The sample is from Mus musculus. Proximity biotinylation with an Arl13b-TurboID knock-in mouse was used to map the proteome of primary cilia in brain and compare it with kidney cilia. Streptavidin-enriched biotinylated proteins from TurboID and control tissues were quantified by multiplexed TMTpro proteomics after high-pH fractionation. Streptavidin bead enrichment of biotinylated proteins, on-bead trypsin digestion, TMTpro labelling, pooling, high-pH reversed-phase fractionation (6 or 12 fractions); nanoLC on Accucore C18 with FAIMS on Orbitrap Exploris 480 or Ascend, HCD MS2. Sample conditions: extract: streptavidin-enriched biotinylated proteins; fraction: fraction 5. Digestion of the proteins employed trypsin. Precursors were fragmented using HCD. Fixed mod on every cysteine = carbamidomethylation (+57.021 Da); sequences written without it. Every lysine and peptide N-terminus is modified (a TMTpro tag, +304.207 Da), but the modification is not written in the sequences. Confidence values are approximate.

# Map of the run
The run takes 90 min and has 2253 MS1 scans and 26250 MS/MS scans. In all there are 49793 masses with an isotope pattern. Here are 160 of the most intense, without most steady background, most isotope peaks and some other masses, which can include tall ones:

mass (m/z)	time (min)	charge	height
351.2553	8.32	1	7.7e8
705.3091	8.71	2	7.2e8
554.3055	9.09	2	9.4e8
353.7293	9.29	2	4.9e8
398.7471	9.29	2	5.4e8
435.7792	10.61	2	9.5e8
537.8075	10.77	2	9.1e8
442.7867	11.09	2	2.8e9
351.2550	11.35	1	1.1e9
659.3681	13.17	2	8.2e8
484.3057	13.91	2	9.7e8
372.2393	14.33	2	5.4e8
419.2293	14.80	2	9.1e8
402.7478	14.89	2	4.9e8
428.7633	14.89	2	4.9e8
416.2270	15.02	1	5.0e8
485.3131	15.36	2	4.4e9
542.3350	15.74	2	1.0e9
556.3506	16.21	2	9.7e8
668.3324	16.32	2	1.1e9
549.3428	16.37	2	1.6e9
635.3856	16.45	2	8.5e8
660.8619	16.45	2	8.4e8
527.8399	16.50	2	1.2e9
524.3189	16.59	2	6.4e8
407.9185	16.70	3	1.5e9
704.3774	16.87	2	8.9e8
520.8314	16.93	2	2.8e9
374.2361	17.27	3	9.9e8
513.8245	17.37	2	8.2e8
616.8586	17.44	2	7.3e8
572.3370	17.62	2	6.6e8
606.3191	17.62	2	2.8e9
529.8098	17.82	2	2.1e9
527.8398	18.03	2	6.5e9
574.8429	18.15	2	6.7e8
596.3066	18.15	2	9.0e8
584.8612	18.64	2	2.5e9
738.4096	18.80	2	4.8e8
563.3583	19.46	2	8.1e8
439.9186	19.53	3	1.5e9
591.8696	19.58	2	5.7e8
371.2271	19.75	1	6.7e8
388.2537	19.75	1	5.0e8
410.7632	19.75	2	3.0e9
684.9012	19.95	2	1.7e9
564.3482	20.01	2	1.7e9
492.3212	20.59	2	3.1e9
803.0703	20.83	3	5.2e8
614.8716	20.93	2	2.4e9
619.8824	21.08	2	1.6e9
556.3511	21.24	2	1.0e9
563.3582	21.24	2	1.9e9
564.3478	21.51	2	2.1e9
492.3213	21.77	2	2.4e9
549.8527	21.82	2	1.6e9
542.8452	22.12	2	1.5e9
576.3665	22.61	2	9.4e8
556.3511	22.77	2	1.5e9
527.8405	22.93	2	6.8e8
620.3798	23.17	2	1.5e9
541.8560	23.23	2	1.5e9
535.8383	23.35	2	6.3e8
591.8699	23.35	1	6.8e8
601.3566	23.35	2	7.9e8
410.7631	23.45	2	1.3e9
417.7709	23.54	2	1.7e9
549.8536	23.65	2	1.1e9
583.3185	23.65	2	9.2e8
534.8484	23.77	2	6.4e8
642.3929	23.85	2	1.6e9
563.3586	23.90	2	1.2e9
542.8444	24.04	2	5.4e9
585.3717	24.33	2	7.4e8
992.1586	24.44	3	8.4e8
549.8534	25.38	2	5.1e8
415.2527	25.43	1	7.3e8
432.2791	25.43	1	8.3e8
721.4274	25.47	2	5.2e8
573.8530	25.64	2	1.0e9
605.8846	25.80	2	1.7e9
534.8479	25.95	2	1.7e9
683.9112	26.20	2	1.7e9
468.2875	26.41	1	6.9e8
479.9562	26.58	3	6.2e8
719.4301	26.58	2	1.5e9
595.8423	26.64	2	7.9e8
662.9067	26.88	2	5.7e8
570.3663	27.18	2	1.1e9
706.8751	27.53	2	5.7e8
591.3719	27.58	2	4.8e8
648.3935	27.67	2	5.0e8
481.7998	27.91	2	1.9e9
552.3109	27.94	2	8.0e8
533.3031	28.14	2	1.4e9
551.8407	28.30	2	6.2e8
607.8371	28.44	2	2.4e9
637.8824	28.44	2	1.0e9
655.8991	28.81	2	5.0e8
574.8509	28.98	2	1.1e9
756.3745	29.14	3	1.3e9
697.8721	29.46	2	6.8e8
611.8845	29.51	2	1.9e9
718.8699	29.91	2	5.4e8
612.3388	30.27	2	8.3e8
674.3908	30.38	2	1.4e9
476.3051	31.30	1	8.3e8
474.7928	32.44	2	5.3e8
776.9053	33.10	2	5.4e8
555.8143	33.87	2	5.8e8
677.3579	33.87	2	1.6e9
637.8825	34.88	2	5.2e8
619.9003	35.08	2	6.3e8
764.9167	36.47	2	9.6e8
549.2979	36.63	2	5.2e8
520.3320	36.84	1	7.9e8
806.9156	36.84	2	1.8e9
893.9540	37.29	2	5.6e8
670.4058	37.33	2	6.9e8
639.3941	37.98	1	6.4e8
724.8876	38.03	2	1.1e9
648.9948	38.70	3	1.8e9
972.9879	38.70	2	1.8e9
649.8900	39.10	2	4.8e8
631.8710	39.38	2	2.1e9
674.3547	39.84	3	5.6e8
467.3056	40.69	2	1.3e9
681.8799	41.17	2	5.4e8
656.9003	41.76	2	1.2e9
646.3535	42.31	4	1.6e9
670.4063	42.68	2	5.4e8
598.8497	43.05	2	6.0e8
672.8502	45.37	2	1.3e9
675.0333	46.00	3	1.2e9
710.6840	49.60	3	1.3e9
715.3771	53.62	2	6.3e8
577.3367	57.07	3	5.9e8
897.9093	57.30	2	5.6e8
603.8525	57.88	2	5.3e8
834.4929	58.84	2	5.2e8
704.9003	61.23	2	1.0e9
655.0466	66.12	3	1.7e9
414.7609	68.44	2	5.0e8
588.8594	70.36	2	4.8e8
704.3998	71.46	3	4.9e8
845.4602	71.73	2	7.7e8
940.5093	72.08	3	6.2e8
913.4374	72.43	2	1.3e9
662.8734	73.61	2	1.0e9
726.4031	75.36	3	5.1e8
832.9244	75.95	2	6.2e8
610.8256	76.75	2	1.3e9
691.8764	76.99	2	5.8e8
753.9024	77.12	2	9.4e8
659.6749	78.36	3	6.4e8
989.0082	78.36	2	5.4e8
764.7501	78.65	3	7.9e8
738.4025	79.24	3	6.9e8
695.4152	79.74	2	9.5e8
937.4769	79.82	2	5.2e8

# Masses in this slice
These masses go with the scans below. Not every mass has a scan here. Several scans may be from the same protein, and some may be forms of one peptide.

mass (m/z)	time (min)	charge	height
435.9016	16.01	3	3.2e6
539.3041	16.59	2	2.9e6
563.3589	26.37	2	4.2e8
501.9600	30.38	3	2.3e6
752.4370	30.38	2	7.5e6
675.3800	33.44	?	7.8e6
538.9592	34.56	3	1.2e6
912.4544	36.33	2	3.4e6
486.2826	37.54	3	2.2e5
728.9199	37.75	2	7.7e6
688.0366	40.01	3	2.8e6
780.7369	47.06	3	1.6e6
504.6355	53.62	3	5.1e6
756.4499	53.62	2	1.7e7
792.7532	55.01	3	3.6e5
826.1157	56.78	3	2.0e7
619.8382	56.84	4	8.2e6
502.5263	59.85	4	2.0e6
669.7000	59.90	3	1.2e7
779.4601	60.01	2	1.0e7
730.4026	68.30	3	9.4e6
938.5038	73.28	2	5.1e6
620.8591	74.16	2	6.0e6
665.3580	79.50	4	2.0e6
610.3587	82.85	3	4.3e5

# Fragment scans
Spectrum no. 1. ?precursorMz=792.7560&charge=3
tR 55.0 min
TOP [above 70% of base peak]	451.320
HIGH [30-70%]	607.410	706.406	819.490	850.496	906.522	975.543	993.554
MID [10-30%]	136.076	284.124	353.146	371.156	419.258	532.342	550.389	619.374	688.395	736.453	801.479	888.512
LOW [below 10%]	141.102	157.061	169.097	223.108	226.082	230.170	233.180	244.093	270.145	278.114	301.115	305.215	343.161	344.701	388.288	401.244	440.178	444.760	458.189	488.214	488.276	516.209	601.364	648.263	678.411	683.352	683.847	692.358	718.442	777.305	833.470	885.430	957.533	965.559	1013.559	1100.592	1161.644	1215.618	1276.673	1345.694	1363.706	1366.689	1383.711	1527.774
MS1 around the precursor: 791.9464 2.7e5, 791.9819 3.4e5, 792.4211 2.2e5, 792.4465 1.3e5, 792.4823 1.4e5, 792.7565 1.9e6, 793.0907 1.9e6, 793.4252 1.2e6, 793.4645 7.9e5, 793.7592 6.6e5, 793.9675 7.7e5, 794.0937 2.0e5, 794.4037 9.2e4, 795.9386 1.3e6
Suggested sequence: NLSSISSPADSYNEGVK
Estimated confidence: firm, 99%
Protein: Focal adhesion kinase 1 (Ptk2, P34152)
Matched peaks:
451.320,y1 +K
550.389,y2 +V
607.410,y3 +G
736.453,y4 +E
850.496,y5 +N
1013.559,y6 +Y
1100.592,y7 +S
1215.618,y8 +D
1383.711,y10 +PA
692.358,y10++
419.258,b1 +N
532.342,b2 +L
619.374,b3 +S
706.406,b4 +S
819.490,b5 +I
906.522,b6 +S
993.554,b7 +S
1161.644,b9 +PA
1276.673,b10 +D
1363.706,b11 +S
718.442,y4-H2O
833.470,y5-NH3
1366.689,y10-NH3
683.352,y10-H2O++
683.847,y10-NH3++
601.364,b3-H2O
688.395,b4-H2O
801.479,b5-H2O
888.512,b6-H2O
975.543,b7-H2O
1345.694,b11-H2O
678.411,a4
965.559,a7
141.102,int PA-CO
169.097,int PA
226.082,int NE-H2O
244.093,int NE
278.114,int YN
284.124,int PAD
301.115,int NEG
343.161,int SSPA
371.156,int SPAD
648.263,int PADSYN
136.076,Imm-Y
305.215,whole tag

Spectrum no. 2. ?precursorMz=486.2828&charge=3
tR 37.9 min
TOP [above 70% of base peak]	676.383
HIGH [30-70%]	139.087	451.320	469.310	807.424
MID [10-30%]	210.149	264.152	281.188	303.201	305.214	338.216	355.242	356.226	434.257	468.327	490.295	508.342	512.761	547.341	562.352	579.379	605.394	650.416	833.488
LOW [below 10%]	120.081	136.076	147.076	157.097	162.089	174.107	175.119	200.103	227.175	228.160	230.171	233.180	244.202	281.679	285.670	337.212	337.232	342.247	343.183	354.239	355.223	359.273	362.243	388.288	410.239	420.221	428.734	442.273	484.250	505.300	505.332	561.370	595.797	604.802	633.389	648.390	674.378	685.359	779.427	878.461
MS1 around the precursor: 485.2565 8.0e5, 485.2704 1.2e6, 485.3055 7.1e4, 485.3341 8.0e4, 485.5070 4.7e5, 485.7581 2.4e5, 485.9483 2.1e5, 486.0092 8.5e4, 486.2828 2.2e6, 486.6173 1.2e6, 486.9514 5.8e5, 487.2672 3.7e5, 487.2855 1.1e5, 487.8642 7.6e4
Suggested sequence: EIEMAQK
Estimated confidence: firm, 99%
Protein: Focal adhesion kinase 1 (Ptk2, P34152)
Matched peaks:
451.320,y1 +K
579.379,y2 +Q
650.416,y3 +A
434.257,b1 +E
547.341,b2 +I
676.383,b3 +E
807.424,b4 +M
878.461,b5 +A
561.370,y2-H2O
562.352,y2-NH3
281.679,y2-NH3++
633.389,y3-NH3
648.390,a3
779.427,a4
305.214,whole tag

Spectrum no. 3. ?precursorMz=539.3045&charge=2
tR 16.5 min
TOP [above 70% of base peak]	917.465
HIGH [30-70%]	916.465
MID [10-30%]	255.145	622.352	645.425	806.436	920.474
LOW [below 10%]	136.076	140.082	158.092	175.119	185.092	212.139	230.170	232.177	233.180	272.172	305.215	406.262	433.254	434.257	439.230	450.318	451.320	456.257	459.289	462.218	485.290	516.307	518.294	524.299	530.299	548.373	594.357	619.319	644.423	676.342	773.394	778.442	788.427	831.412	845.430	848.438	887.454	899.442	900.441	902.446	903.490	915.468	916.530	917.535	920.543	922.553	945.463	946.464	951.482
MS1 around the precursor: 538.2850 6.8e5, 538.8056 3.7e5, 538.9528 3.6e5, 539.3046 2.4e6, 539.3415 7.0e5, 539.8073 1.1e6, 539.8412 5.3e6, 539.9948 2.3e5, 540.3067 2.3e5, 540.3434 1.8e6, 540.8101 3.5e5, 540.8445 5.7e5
Suggested sequence: PGYPSPR
Estimated confidence: firm, 98%
Protein: Focal adhesion kinase 1 (Ptk2, P34152)
Matched peaks:
175.119,y1 +R
272.172,y2 +P
456.257,y4 +PS
619.319,y5 +Y
676.342,y6 +G
459.289,b2 +PG
622.352,b3 +Y
806.436,b5 +PS
903.490,b6 +P
158.092,y1-NH3
255.145,y2-NH3
439.230,y4-NH3
788.427,b5-H2O
594.357,a3
778.442,a5
530.299,prec-H2O++
136.076,Imm-Y
305.215,whole tag

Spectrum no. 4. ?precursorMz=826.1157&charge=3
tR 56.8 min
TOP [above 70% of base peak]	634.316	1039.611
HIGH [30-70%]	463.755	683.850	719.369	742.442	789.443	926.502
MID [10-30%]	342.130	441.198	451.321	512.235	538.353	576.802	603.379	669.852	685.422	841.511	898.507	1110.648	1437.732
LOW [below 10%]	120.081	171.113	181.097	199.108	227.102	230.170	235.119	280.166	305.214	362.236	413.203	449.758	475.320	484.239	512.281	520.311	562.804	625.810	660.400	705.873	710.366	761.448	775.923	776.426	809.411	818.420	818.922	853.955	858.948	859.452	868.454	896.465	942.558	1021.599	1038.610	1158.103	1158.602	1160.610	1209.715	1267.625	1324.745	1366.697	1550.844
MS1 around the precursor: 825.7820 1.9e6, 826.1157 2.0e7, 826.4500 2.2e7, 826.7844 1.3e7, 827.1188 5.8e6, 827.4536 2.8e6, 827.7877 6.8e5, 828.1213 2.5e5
Suggested sequence: GIQGEHPEDVAPTVGFSK
Estimated confidence: firm, 99%
Protein: ADP-ribosylation factor-like protein 13B (Arl13b, Q640N2)
Matched peaks:
451.321,y1 +K
538.353,y2 +S
685.422,y3 +F
742.442,y4 +G
841.511,y5 +V
942.558,y6 +T
1039.611,y7 +P
520.311,y7++
1110.648,y8 +A
1209.715,y9 +V
1324.745,y10 +D
1550.844,y12 +PE
775.923,y12++
362.236,b1 +G
475.320,b2 +I
603.379,b3 +Q
660.400,b4 +G
789.443,b5 +E
926.502,b6 +H
463.755,b6++
512.281,b7++ +P
576.802,b8++ +E
1267.625,b9 +D
634.316,b9++
1366.697,b10 +V
683.850,b10++
1437.732,b11 +A
719.369,b11++
818.420,b13++ +PT
896.465,b15++ +VG
1021.599,y7-H2O
710.366,b11-H2O++
809.411,b13-H2O++
858.948,b14-H2O++
761.448,a5
898.507,a6
171.113,int VA
181.097,int PT-H2O
199.108,int PT
227.102,int PE
235.119,int HP
342.130,int PED
441.198,int PEDV
512.235,int PEDVA
120.081,Imm-F
305.214,whole tag
776.426,y12++ isotope
818.922,b13++ isotope
859.452,b14-H2O++ isotope

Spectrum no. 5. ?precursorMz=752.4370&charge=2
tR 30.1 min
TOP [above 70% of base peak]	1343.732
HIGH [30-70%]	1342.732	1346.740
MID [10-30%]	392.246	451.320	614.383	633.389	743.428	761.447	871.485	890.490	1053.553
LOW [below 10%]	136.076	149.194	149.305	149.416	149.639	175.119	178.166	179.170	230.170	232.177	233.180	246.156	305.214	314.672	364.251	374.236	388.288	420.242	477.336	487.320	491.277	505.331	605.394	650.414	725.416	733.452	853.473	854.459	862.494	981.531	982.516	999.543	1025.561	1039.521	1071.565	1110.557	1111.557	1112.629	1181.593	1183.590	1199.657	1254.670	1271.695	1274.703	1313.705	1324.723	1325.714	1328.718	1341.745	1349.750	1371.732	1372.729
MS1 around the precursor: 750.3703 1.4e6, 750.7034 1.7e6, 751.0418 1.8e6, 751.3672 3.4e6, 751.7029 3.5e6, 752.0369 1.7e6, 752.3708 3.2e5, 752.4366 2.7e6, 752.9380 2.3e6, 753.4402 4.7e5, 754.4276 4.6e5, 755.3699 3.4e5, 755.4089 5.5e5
Suggested sequence: SLQQEYK
Estimated confidence: firm, 99%
Protein: Focal adhesion kinase 1 (Ptk2, P34152)
Matched peaks:
451.320,y1 +K
614.383,y2 +Y
743.428,y3 +E
871.485,y4 +Q
999.543,y5 +Q
1112.629,y6 +L
392.246,b1 +S
505.331,b2 +L
633.389,b3 +Q
761.447,b4 +Q
890.490,b5 +E
1053.553,b6 +Y
725.416,y3-H2O
853.473,y4-H2O
854.459,y4-NH3
981.531,y5-H2O
982.516,y5-NH3
487.320,b2-H2O
364.251,a1
477.336,a2
605.394,a3
733.452,a4
862.494,a5
1025.561,a6
136.076,Imm-Y
305.214,whole tag

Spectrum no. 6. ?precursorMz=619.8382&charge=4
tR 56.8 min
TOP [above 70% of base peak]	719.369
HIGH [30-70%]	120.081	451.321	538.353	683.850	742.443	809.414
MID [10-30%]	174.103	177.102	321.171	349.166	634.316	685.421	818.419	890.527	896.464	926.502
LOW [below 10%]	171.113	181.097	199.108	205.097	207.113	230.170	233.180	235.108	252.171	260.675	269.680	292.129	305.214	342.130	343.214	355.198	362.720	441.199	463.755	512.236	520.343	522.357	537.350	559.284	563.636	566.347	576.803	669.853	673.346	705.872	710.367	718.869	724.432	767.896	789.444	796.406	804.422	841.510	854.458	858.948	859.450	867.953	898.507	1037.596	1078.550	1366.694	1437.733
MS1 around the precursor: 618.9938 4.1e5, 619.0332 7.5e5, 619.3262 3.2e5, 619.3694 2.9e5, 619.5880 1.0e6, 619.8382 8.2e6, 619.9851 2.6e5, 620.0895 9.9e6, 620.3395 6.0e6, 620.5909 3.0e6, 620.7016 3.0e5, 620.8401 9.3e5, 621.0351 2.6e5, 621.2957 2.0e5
The same neutral mass as scan 4, at another charge and at about the same time. Recurring here: scan 4's b11++, b13++, b15++, y1, y2, y3, y4 and y5.
Suggested sequence: GIQGEHPEDVAPTVGFSK
Estimated confidence: firm, 99%
Protein: ADP-ribosylation factor-like protein 13B (Arl13b, Q640N2)
Matched peaks:
451.321,y1 +K
538.353,y2 +S
269.680,y2++
685.421,y3 +F
343.214,y3++
742.443,y4 +G
841.510,y5 +V
789.444,b5
926.502,b6 +H
463.755,b6++
576.803,b8++ +PE
634.316,b9++ +D
1366.694,b10 +V
683.850,b10++
1437.733,b11 +A
719.369,b11++
767.896,b12++ +P
818.419,b13++ +T
867.953,b14++ +V
896.464,b15++ +G
520.343,y2-H2O
260.675,y2-H2O++
724.432,y4-H2O
362.720,y4-H2O++
710.367,b11-H2O++
809.414,b13-H2O++
858.948,b14-H2O++
898.507,a6
171.113,int VA
177.102,int GF-CO
181.097,int PT-H2O
199.108,int PT
205.097,int GF
207.113,int FS-CO
235.108,int FS
292.129,int GFS
342.130,int PED
355.198,int PTVG
441.199,int PEDV
512.236,int PEDVA
120.081,Imm-F
305.214,whole tag
859.450,b14-H2O++ isotope

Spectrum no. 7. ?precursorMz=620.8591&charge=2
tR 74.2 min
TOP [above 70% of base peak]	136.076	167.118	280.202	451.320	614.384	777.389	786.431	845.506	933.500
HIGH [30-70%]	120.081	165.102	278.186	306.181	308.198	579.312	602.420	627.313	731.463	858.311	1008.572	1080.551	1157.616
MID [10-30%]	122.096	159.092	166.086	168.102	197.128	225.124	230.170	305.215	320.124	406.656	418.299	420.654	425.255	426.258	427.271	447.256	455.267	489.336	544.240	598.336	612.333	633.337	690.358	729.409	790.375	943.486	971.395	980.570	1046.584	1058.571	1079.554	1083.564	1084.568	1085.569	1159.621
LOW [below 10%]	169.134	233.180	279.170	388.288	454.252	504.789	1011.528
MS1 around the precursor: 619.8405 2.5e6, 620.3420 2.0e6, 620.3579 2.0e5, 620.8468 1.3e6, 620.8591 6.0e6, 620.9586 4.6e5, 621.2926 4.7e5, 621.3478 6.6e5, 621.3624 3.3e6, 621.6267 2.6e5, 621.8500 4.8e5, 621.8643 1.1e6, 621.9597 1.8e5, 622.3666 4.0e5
Suggested sequence: LALENYIT
Estimated confidence: good, 95%
Protein: Amyloid-beta precursor protein (App, P12023)
Matched peaks:
418.299,b1 +L
489.336,b2 +A
602.420,b3 +L
731.463,b4 +E
845.506,b5 +N
1008.572,b6 +Y
980.570,a6
136.076,Imm-Y
305.215,whole tag

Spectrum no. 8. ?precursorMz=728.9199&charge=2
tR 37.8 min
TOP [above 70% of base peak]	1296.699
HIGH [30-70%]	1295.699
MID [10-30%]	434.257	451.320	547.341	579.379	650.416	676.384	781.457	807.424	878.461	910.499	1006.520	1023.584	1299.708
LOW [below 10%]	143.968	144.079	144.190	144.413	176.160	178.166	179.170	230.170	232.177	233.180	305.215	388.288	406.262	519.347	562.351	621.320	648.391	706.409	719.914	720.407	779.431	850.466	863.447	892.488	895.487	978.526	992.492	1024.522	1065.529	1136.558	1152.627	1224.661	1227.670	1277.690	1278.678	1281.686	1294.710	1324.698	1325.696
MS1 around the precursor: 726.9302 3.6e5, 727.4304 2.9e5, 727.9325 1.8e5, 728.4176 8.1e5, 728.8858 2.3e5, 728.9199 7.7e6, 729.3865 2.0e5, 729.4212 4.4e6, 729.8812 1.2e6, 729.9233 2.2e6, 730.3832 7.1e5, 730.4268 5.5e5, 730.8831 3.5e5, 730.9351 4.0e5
The same neutral mass as scan 2, at another charge and at about the same time. Recurring here: that scan's b1, b2, b3, b4, b5, y1, y2 and y3.
Suggested sequence: EIEMAQK
Estimated confidence: firm, 99%
Protein: Focal adhesion kinase 1 (Ptk2, P34152)
Matched peaks:
451.320,y1 +K
579.379,y2 +Q
650.416,y3 +A
781.457,y4 +M
910.499,y5 +E
1023.584,y6 +I
434.257,b1 +E
547.341,b2 +I
676.384,b3 +E
807.424,b4 +M
878.461,b5 +A
1006.520,b6 +Q
562.351,y2-NH3
892.488,y5-H2O
406.262,a1
519.347,a2
648.391,a3
779.431,a4
850.466,a5
978.526,a6
719.914,prec-H2O++
720.407,prec-NH3++
305.215,whole tag

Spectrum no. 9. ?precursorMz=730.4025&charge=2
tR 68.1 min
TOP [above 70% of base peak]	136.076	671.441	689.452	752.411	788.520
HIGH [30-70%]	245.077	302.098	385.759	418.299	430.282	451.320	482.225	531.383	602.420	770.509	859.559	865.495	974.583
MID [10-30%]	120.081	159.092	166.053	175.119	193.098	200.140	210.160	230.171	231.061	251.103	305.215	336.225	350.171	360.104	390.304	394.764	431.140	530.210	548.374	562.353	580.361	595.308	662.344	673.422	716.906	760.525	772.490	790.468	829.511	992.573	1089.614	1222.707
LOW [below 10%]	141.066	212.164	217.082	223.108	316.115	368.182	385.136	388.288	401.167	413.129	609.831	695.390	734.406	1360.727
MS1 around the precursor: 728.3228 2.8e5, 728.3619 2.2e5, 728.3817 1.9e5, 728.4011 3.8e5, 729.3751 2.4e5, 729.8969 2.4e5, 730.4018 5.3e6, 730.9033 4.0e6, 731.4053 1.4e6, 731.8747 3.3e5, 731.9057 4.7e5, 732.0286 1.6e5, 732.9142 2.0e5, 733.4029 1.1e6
Suggested sequence: unassigned

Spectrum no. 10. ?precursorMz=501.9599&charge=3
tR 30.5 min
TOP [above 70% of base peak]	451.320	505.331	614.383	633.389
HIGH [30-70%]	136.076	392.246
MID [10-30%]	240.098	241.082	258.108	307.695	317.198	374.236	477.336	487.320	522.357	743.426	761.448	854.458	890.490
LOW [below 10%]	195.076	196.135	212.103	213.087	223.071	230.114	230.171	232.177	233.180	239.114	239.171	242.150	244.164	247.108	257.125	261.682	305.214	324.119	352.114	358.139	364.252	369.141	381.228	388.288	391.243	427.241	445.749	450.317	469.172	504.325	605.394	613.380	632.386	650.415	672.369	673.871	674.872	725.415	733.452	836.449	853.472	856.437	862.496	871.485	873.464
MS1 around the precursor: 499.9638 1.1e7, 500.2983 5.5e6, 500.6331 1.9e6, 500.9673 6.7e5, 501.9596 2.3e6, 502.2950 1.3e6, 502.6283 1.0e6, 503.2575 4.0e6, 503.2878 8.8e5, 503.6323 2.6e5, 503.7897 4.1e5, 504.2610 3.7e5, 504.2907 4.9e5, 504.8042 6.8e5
The same neutral mass as scan 5, in a different charge state and at about the same time. Recurring here: that scan's b2, b3, b4, b5, y1, y2, y3 and y4.
Suggested sequence: SLQQEYK
Estimated confidence: firm, 99%
Protein: Focal adhesion kinase 1 (Ptk2, P34152)
Matched peaks:
451.320,y1 +K
614.383,y2 +Y
307.695,y2++
743.426,y3 +E
871.485,y4 +Q
392.246,b1 +S
505.331,b2 +L
633.389,b3 +Q
761.448,b4 +Q
890.490,b5 +E
725.415,y3-H2O
853.472,y4-H2O
854.458,y4-NH3
427.241,y4-H2O++
487.320,b2-H2O
873.464,b5-NH3
364.252,a1
477.336,a2
605.394,a3
733.452,a4
862.496,a5
230.114,int QE-CO
240.098,int QE-H2O
242.150,int LQ
257.125,int QQ
258.108,int QE
136.076,Imm-Y
305.214,whole tag

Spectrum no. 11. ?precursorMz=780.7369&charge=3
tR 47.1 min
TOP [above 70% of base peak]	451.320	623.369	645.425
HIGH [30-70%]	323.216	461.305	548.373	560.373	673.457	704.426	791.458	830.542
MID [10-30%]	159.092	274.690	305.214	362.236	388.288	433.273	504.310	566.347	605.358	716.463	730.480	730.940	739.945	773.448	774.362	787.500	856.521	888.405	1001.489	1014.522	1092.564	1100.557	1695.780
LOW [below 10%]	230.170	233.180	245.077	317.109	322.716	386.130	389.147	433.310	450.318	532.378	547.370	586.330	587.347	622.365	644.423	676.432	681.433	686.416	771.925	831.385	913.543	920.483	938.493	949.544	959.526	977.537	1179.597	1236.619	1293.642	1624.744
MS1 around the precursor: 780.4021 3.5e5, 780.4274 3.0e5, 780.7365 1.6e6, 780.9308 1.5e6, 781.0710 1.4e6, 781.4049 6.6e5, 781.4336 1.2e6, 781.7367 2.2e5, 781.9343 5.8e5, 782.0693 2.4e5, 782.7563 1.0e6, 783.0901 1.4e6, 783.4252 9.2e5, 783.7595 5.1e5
Suggested sequence: QATVSWDSGGSDEAPPK
Estimated confidence: firm, 99%
Protein: Focal adhesion kinase 1 (Ptk2, P34152)
Matched peaks:
451.320,y1 +K
548.373,y2 +P
274.690,y2++
645.425,y3 +P
323.216,y3++
716.463,y4 +A
433.273,b1 +Q
504.310,b2 +A
605.358,b3 +T
704.426,b4 +V
791.458,b5 +S
977.537,b6 +W
1092.564,b7 +D
1179.597,b8 +S
1236.619,b9 +G
1293.642,b10 +G
1624.744,b13 +SDE
1695.780,b14 +A
433.310,y1-H2O
587.347,b3-H2O
686.416,b4-H2O
773.448,b5-H2O
959.526,b6-H2O
676.432,a4
949.544,a6
245.077,int DE
317.109,int DSGG
389.147,int SWD
159.092,Imm-W
305.214,whole tag

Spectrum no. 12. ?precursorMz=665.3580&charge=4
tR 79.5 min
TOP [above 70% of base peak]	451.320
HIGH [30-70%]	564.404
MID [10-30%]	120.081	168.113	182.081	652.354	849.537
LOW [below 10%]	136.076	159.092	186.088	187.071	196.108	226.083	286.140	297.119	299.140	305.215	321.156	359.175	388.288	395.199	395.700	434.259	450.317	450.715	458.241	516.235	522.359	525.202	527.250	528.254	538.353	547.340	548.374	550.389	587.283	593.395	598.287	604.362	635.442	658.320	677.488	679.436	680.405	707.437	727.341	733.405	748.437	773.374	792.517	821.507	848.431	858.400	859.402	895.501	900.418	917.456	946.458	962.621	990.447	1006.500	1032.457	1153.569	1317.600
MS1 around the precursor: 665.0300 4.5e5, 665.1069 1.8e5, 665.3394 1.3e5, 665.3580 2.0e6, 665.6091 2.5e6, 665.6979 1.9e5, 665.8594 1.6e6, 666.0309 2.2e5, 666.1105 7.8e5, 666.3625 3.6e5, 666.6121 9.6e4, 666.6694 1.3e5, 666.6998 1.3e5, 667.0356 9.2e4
Suggested sequence: ELGEDSAFGNSLVDVGEALK
Estimated confidence: firm, 99%
Protein: Endophilin-A3 (Sh3gl3, Q62421)
Matched peaks:
451.320,y1 +K
564.404,y2 +L
635.442,y3 +A
821.507,y5 +GE
434.259,b1 +E
547.340,b2 +L
604.362,b3 +G
733.405,b4 +E
848.431,b5 +D
1006.500,b7 +SA
1153.569,b8 +F
917.456,b6-H2O
187.071,int GE
286.140,int VGE
120.081,Imm-F
305.215,whole tag

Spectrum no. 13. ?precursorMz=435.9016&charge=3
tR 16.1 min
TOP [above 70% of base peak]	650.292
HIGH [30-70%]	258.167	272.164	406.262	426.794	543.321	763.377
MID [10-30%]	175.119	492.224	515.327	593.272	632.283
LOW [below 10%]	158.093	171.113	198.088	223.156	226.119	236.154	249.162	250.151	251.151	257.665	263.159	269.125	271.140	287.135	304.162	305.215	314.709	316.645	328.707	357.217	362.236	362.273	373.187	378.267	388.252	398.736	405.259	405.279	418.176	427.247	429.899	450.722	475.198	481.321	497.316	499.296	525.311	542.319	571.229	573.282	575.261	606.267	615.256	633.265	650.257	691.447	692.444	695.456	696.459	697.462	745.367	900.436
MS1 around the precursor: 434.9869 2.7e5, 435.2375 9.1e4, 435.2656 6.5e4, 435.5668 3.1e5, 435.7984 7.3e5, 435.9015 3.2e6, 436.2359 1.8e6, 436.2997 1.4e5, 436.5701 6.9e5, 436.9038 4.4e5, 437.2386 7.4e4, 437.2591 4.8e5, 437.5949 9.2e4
Suggested sequence: THLGTGMER
Estimated confidence: firm, 99%
Protein: Focal adhesion kinase 1 (Ptk2, P34152)
Matched peaks:
175.119,y1 +R
304.162,y2 +E
492.224,y4 +GM
593.272,y5 +T
650.292,y6 +G
763.377,y7 +L
900.436,y8 +H
450.722,y8++
406.262,b1 +T
543.321,b2 +H
272.164,b2++
328.707,b3++ +L
357.217,b4++ +G
158.093,y1-NH3
287.135,y2-NH3
418.176,y3-NH3
475.198,y4-NH3
575.261,y5-H2O
632.283,y6-H2O
633.265,y6-NH3
316.645,y6-H2O++
745.367,y7-H2O
373.187,y7-H2O++
525.311,b2-H2O
263.159,b2-H2O++
398.736,b5-H2O++
427.247,b6-H2O++
378.267,a1
515.327,a2
429.899,prec-H2O+++
171.113,int LG
223.156,int HL-CO
251.151,int HL
305.215,whole tag

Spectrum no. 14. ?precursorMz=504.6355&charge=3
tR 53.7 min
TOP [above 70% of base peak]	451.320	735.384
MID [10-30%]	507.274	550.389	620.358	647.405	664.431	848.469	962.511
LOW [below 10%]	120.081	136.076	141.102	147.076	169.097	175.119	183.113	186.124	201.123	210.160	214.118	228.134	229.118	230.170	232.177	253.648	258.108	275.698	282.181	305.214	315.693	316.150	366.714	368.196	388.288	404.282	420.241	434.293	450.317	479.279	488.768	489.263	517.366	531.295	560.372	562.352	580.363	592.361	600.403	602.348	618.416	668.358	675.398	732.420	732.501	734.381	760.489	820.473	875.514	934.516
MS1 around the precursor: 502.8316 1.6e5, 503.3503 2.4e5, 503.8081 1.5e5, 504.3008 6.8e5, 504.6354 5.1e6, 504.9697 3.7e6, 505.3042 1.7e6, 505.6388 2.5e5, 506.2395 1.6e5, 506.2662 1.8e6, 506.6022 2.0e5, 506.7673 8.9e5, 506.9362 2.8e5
Suggested sequence: DSLDINVK
Estimated confidence: firm, 99%
Protein: Endophilin-A3 (Sh3gl3, Q62421)
Matched peaks:
451.320,y1 +K
550.389,y2 +V
275.698,y2++
664.431,y3 +N
420.241,b1 +D
507.274,b2 +S
620.358,b3 +L
735.384,b4 +D
848.469,b5 +I
962.511,b6 +N
434.293,y1-NH3
647.405,y3-NH3
760.489,y4-NH3
875.514,y5-NH3
489.263,b2-H2O
602.348,b3-H2O
479.279,a2
592.361,a3
820.473,a5
934.516,a6
183.113,int SL-H2O
186.124,int NV-CO
201.123,int SL
214.118,int NV
228.134,int IN
229.118,int LD
316.150,int SLD
305.214,whole tag

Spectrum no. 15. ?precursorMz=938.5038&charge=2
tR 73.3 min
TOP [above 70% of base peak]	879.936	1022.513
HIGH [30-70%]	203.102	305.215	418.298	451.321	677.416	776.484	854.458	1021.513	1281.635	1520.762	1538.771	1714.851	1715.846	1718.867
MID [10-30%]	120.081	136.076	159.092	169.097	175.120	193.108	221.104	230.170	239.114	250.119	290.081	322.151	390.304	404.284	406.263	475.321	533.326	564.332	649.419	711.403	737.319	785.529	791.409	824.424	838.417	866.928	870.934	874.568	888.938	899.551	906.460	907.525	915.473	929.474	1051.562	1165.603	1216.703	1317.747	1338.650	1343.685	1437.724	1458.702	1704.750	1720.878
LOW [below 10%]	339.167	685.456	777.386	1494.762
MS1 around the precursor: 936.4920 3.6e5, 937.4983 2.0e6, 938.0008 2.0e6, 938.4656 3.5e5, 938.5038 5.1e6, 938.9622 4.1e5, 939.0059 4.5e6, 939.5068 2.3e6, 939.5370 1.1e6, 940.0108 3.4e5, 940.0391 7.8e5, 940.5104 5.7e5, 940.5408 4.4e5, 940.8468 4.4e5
Suggested sequence: LDEEFLNMEK
Estimated confidence: good, 90%
Protein: Endophilin-A3 (Sh3gl3, Q62421)
Matched peaks:
451.321,y1 +K
711.403,y3 +ME
1343.685,y8
1458.702,y9 +D
418.298,b1 +L
533.326,b2 +D
791.409,b4 +EE
1051.562,b6 +FL
1165.603,b7 +N
390.304,a1
120.081,Imm-F
305.215,whole tag

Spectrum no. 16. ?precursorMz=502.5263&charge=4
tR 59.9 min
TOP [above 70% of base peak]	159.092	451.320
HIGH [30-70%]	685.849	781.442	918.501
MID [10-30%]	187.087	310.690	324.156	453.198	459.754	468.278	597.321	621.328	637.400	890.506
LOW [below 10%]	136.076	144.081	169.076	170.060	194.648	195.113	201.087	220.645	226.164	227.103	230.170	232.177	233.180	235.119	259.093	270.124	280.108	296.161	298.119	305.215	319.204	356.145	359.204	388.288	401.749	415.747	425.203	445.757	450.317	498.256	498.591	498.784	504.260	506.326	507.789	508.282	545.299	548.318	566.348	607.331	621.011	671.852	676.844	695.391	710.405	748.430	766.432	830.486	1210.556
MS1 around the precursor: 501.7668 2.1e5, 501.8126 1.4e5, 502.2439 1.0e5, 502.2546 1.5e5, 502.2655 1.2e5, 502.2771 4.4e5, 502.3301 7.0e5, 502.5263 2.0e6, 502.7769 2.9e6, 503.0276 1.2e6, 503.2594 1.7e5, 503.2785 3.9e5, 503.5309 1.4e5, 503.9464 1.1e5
Suggested sequence: YELAHPPEEWK
Estimated confidence: firm, 99%
Protein: Focal adhesion kinase 1 (Ptk2, P34152)
Matched peaks:
451.320,y1 +K
226.164,y1++
637.400,y2 +W
319.204,y2++
545.299,y6++
468.278,b1 +Y
597.321,b2 +E
710.405,b3 +L
781.442,b4 +A
918.501,b5 +H
459.754,b5++
508.282,b6++ +P
621.328,b8++ +PE
685.849,b9++ +E
310.690,y2-NH3++
748.430,y3-H2O
676.844,b9-H2O++
890.506,a5
195.113,int PP
227.103,int PE
235.119,int HP
259.093,int EE
324.156,int PPE
356.145,int PEE
453.198,int PPEE
136.076,Imm-Y
159.092,Imm-W
305.215,whole tag

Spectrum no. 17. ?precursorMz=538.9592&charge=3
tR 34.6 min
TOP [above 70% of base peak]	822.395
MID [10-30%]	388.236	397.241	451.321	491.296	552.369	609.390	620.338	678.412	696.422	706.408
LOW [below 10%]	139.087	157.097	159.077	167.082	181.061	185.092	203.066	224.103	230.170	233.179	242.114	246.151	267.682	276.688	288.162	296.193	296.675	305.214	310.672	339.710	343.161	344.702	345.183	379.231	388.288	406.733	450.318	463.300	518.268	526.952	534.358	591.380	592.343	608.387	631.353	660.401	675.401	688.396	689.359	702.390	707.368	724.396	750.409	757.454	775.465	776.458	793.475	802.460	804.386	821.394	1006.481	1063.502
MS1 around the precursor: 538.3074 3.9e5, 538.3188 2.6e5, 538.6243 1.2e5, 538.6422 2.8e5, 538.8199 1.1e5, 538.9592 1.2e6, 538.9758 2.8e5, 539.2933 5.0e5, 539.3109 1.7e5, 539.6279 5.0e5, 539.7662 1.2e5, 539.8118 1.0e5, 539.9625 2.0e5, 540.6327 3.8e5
Suggested sequence: WESDPSGTK
Estimated confidence: firm, 99%
Protein: Amyloid-beta precursor protein (App, P12023)
Matched peaks:
451.321,y1 +K
552.369,y2 +T
276.688,y2++
609.390,y3 +G
696.422,y4 +S
793.475,y5 +P
397.241,y5++
491.296,b1 +W
620.338,b2 +E
707.368,b3 +S
822.395,b4 +D
1006.481,b6 +PS
1063.502,b7 +G
534.358,y2-H2O
267.682,y2-H2O++
591.380,y3-H2O
296.193,y3-H2O++
678.412,y4-H2O
339.710,y4-H2O++
775.465,y5-H2O
388.236,y5-H2O++
689.359,b3-H2O
804.386,b4-H2O
463.300,a1
592.343,a2
157.097,int PS-CO
159.077,int GT
167.082,int PS-H2O
185.092,int PS
203.066,int SD
224.103,int PSG-H2O
242.114,int PSG
343.161,int PSGT
305.214,whole tag

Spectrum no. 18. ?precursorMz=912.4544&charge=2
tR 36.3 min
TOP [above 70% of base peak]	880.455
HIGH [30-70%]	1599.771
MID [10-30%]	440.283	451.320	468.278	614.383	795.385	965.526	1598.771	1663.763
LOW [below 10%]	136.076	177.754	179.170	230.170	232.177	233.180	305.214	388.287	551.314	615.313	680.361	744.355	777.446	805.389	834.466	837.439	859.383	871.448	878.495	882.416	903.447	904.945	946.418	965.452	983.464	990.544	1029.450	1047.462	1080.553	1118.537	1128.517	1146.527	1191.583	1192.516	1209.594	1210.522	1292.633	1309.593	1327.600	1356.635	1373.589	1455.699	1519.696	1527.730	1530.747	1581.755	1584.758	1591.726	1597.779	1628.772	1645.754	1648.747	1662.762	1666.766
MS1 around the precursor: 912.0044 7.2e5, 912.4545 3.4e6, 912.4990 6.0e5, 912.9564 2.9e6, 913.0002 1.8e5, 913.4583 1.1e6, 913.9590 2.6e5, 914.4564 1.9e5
Suggested sequence: YM(+15.99)EDSTYYK
Estimated confidence: firm, 99%
Protein: Focal adhesion kinase 1 (Ptk2, P34152)
Matched peaks:
451.320,y1 +K
614.383,y2 +Y
777.446,y3 +Y
878.495,y4 +T
965.526,y5 +S
1080.553,y6 +D
1209.594,y7 +E
1356.635,y8 +M(+15.99)
468.278,b1 +Y
615.313,b2 +M(+15.99)
744.355,b3 +E
859.383,b4 +D
946.418,b5 +S
1047.462,b6 +T
1210.522,b7 +Y
1373.589,b8 +Y
1191.583,y7-H2O
1292.633,y8-CH4SO
551.314,b2-CH4SO
680.361,b3-CH4SO
795.385,b4-CH4SO
882.416,b5-CH4SO
983.464,b6-CH4SO
1029.450,b6-H2O
1146.527,b7-CH4SO
1192.516,b7-H2O
1309.593,b8-CH4SO
440.283,a1
880.455,prec-CH4SO++
903.447,prec-H2O++
136.076,Imm-Y
305.214,whole tag

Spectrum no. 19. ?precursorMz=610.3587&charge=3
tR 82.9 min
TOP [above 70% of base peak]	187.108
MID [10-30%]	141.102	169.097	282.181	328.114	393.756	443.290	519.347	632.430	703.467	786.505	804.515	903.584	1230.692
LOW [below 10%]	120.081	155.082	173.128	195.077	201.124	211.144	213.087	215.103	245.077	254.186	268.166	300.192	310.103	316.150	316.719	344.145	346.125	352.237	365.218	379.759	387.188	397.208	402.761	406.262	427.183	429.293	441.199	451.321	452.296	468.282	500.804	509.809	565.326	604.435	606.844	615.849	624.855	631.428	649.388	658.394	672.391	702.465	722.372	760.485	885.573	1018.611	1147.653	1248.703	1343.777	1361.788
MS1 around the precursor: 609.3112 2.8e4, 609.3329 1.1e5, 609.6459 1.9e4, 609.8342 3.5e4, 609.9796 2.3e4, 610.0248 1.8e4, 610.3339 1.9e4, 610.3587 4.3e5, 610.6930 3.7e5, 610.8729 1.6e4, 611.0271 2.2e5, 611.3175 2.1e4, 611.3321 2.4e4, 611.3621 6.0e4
Suggested sequence: TLLATVDETIPALPA
Estimated confidence: firm, 99%
Protein: Focal adhesion kinase 1 (Ptk2, P34152)
Matched peaks:
187.108,y2 +PA
300.192,y3 +L
468.282,y5 +PA
406.262,b1 +T
519.347,b2 +L
632.430,b3 +L
703.467,b4 +A
804.515,b5 +T
903.584,b6 +V
1018.611,b7 +D
1147.653,b8 +E
1248.703,b9 +T
1361.788,b10 +I
169.097,y2-H2O
282.181,y3-H2O
786.505,b5-H2O
885.573,b6-H2O
1230.692,b9-H2O
1343.777,b10-H2O
604.435,a3
173.128,int TV-CO
201.124,int TV
211.144,int IP
215.103,int VD
245.077,int DE
316.150,int TVD
328.114,int DET-H2O
344.145,int VDE
346.125,int DET
387.188,int ATVD

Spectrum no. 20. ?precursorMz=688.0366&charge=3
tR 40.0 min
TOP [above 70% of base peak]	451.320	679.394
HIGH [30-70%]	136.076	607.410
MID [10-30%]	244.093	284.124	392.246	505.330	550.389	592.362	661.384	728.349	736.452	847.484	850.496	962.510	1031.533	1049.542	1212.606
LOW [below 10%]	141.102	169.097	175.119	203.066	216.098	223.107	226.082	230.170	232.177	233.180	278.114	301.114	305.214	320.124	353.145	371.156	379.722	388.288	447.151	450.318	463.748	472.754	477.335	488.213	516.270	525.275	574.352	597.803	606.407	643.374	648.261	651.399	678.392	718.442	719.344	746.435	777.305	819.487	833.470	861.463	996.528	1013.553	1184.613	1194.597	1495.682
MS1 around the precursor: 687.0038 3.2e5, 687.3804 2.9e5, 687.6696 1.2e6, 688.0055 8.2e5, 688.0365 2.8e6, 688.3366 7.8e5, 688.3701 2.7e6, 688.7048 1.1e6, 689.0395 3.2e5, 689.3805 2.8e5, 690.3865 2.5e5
Relative to scan 1, this peptide measures about 314.16 Da lighter. The peaks in common include that scan's y1, y2, y3, y4, y5 and y6. Shifted by that mass: scan 1's b4 to 392.246 (b1 here), b5 to 505.330 (b2 here), b6 to 592.362 (b3 here), b7 to 679.394 (b4 here), b9 to 847.484 (b6 here).
Suggested sequence: SISSPADSYNEGVK
Estimated confidence: firm, 99%
Protein: Focal adhesion kinase 1 (Ptk2, P34152)
Matched peaks:
451.320,y1 +K
550.389,y2 +V
607.410,y3 +G
736.452,y4 +E
850.496,y5 +N
1013.553,y6 +Y
392.246,b1 +S
505.330,b2 +I
592.362,b3 +S
679.394,b4 +S
847.484,b6 +PA
962.510,b7 +D
1049.542,b8 +S
1212.606,b9 +Y
718.442,y4-H2O
833.470,y5-NH3
996.528,y6-NH3
574.352,b3-H2O
661.384,b4-H2O
1031.533,b8-H2O
1194.597,b9-H2O
1495.682,b12-NH3
477.335,a2
651.399,a4
819.487,a6
1184.613,a9
141.102,int PA-CO
169.097,int PA
203.066,int DS
216.098,int NE-CO
226.082,int NE-H2O
244.093,int NE
278.114,int YN
284.124,int PAD
301.114,int NEG
371.156,int SPAD
648.261,int PADSYN
136.076,Imm-Y
305.214,whole tag

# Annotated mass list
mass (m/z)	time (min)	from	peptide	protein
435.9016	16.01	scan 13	THLGTGMER	Ptk2
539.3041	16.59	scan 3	PGYPSPR	Ptk2
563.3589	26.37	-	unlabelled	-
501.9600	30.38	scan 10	SLQQEYK	Ptk2
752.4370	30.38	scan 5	SLQQEYK	Ptk2
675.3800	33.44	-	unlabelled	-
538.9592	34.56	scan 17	WESDPSGTK	App
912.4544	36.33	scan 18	YM(+15.99)EDSTYYK	Ptk2
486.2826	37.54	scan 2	EIEMAQK	Ptk2
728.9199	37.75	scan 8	EIEMAQK	Ptk2
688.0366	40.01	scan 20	SISSPADSYNEGVK	Ptk2
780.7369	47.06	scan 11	QATVSWDSGGSDEAPPK	Ptk2
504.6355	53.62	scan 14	DSLDINVK	Sh3gl3
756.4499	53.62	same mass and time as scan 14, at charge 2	DSLDINVK	Sh3gl3
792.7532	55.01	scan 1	NLSSISSPADSYNEGVK	Ptk2
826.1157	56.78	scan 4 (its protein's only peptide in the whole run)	GIQGEHPEDVAPTVGFSK	Arl13b (rests on one peptide)
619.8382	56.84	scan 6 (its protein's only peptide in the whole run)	GIQGEHPEDVAPTVGFSK	Arl13b (rests on one peptide)
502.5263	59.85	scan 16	YELAHPPEEWK	Ptk2
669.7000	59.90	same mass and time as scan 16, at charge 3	YELAHPPEEWK	Ptk2
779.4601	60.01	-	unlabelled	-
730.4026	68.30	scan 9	unlabelled	-
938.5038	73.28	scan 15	LDEEFLNMEK	Sh3gl3
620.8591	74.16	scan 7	LALENYIT	App
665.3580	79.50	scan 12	ELGEDSAFGNSLVDVGEALK	Sh3gl3
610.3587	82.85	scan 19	TLLATVDETIPALPA	Ptk2

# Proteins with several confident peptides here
- Scans 1, 2, 3, 5, 8, 10, 11, 13, 16, 18, 19 and 20: 10 peptides of Focal adhesion kinase 1 (Ptk2, P34152). These scans cover residues 20-28, 111-121, 570-578, 698-714, 718-724, 887-903, 963-977, 982-988 and 1011-1017 of its 1052 residues.
- Scans 7 and 17: 2 peptides of Amyloid-beta precursor protein (App, P12023). These scans cover residues 52-60 and 471-478 of its 770 residues.
- Scans 12, 14 and 15: 3 peptides of Endophilin-A3 (Sh3gl3, Q62421). These scans cover residues 29-38, 103-122 and 129-136 of its 347 residues.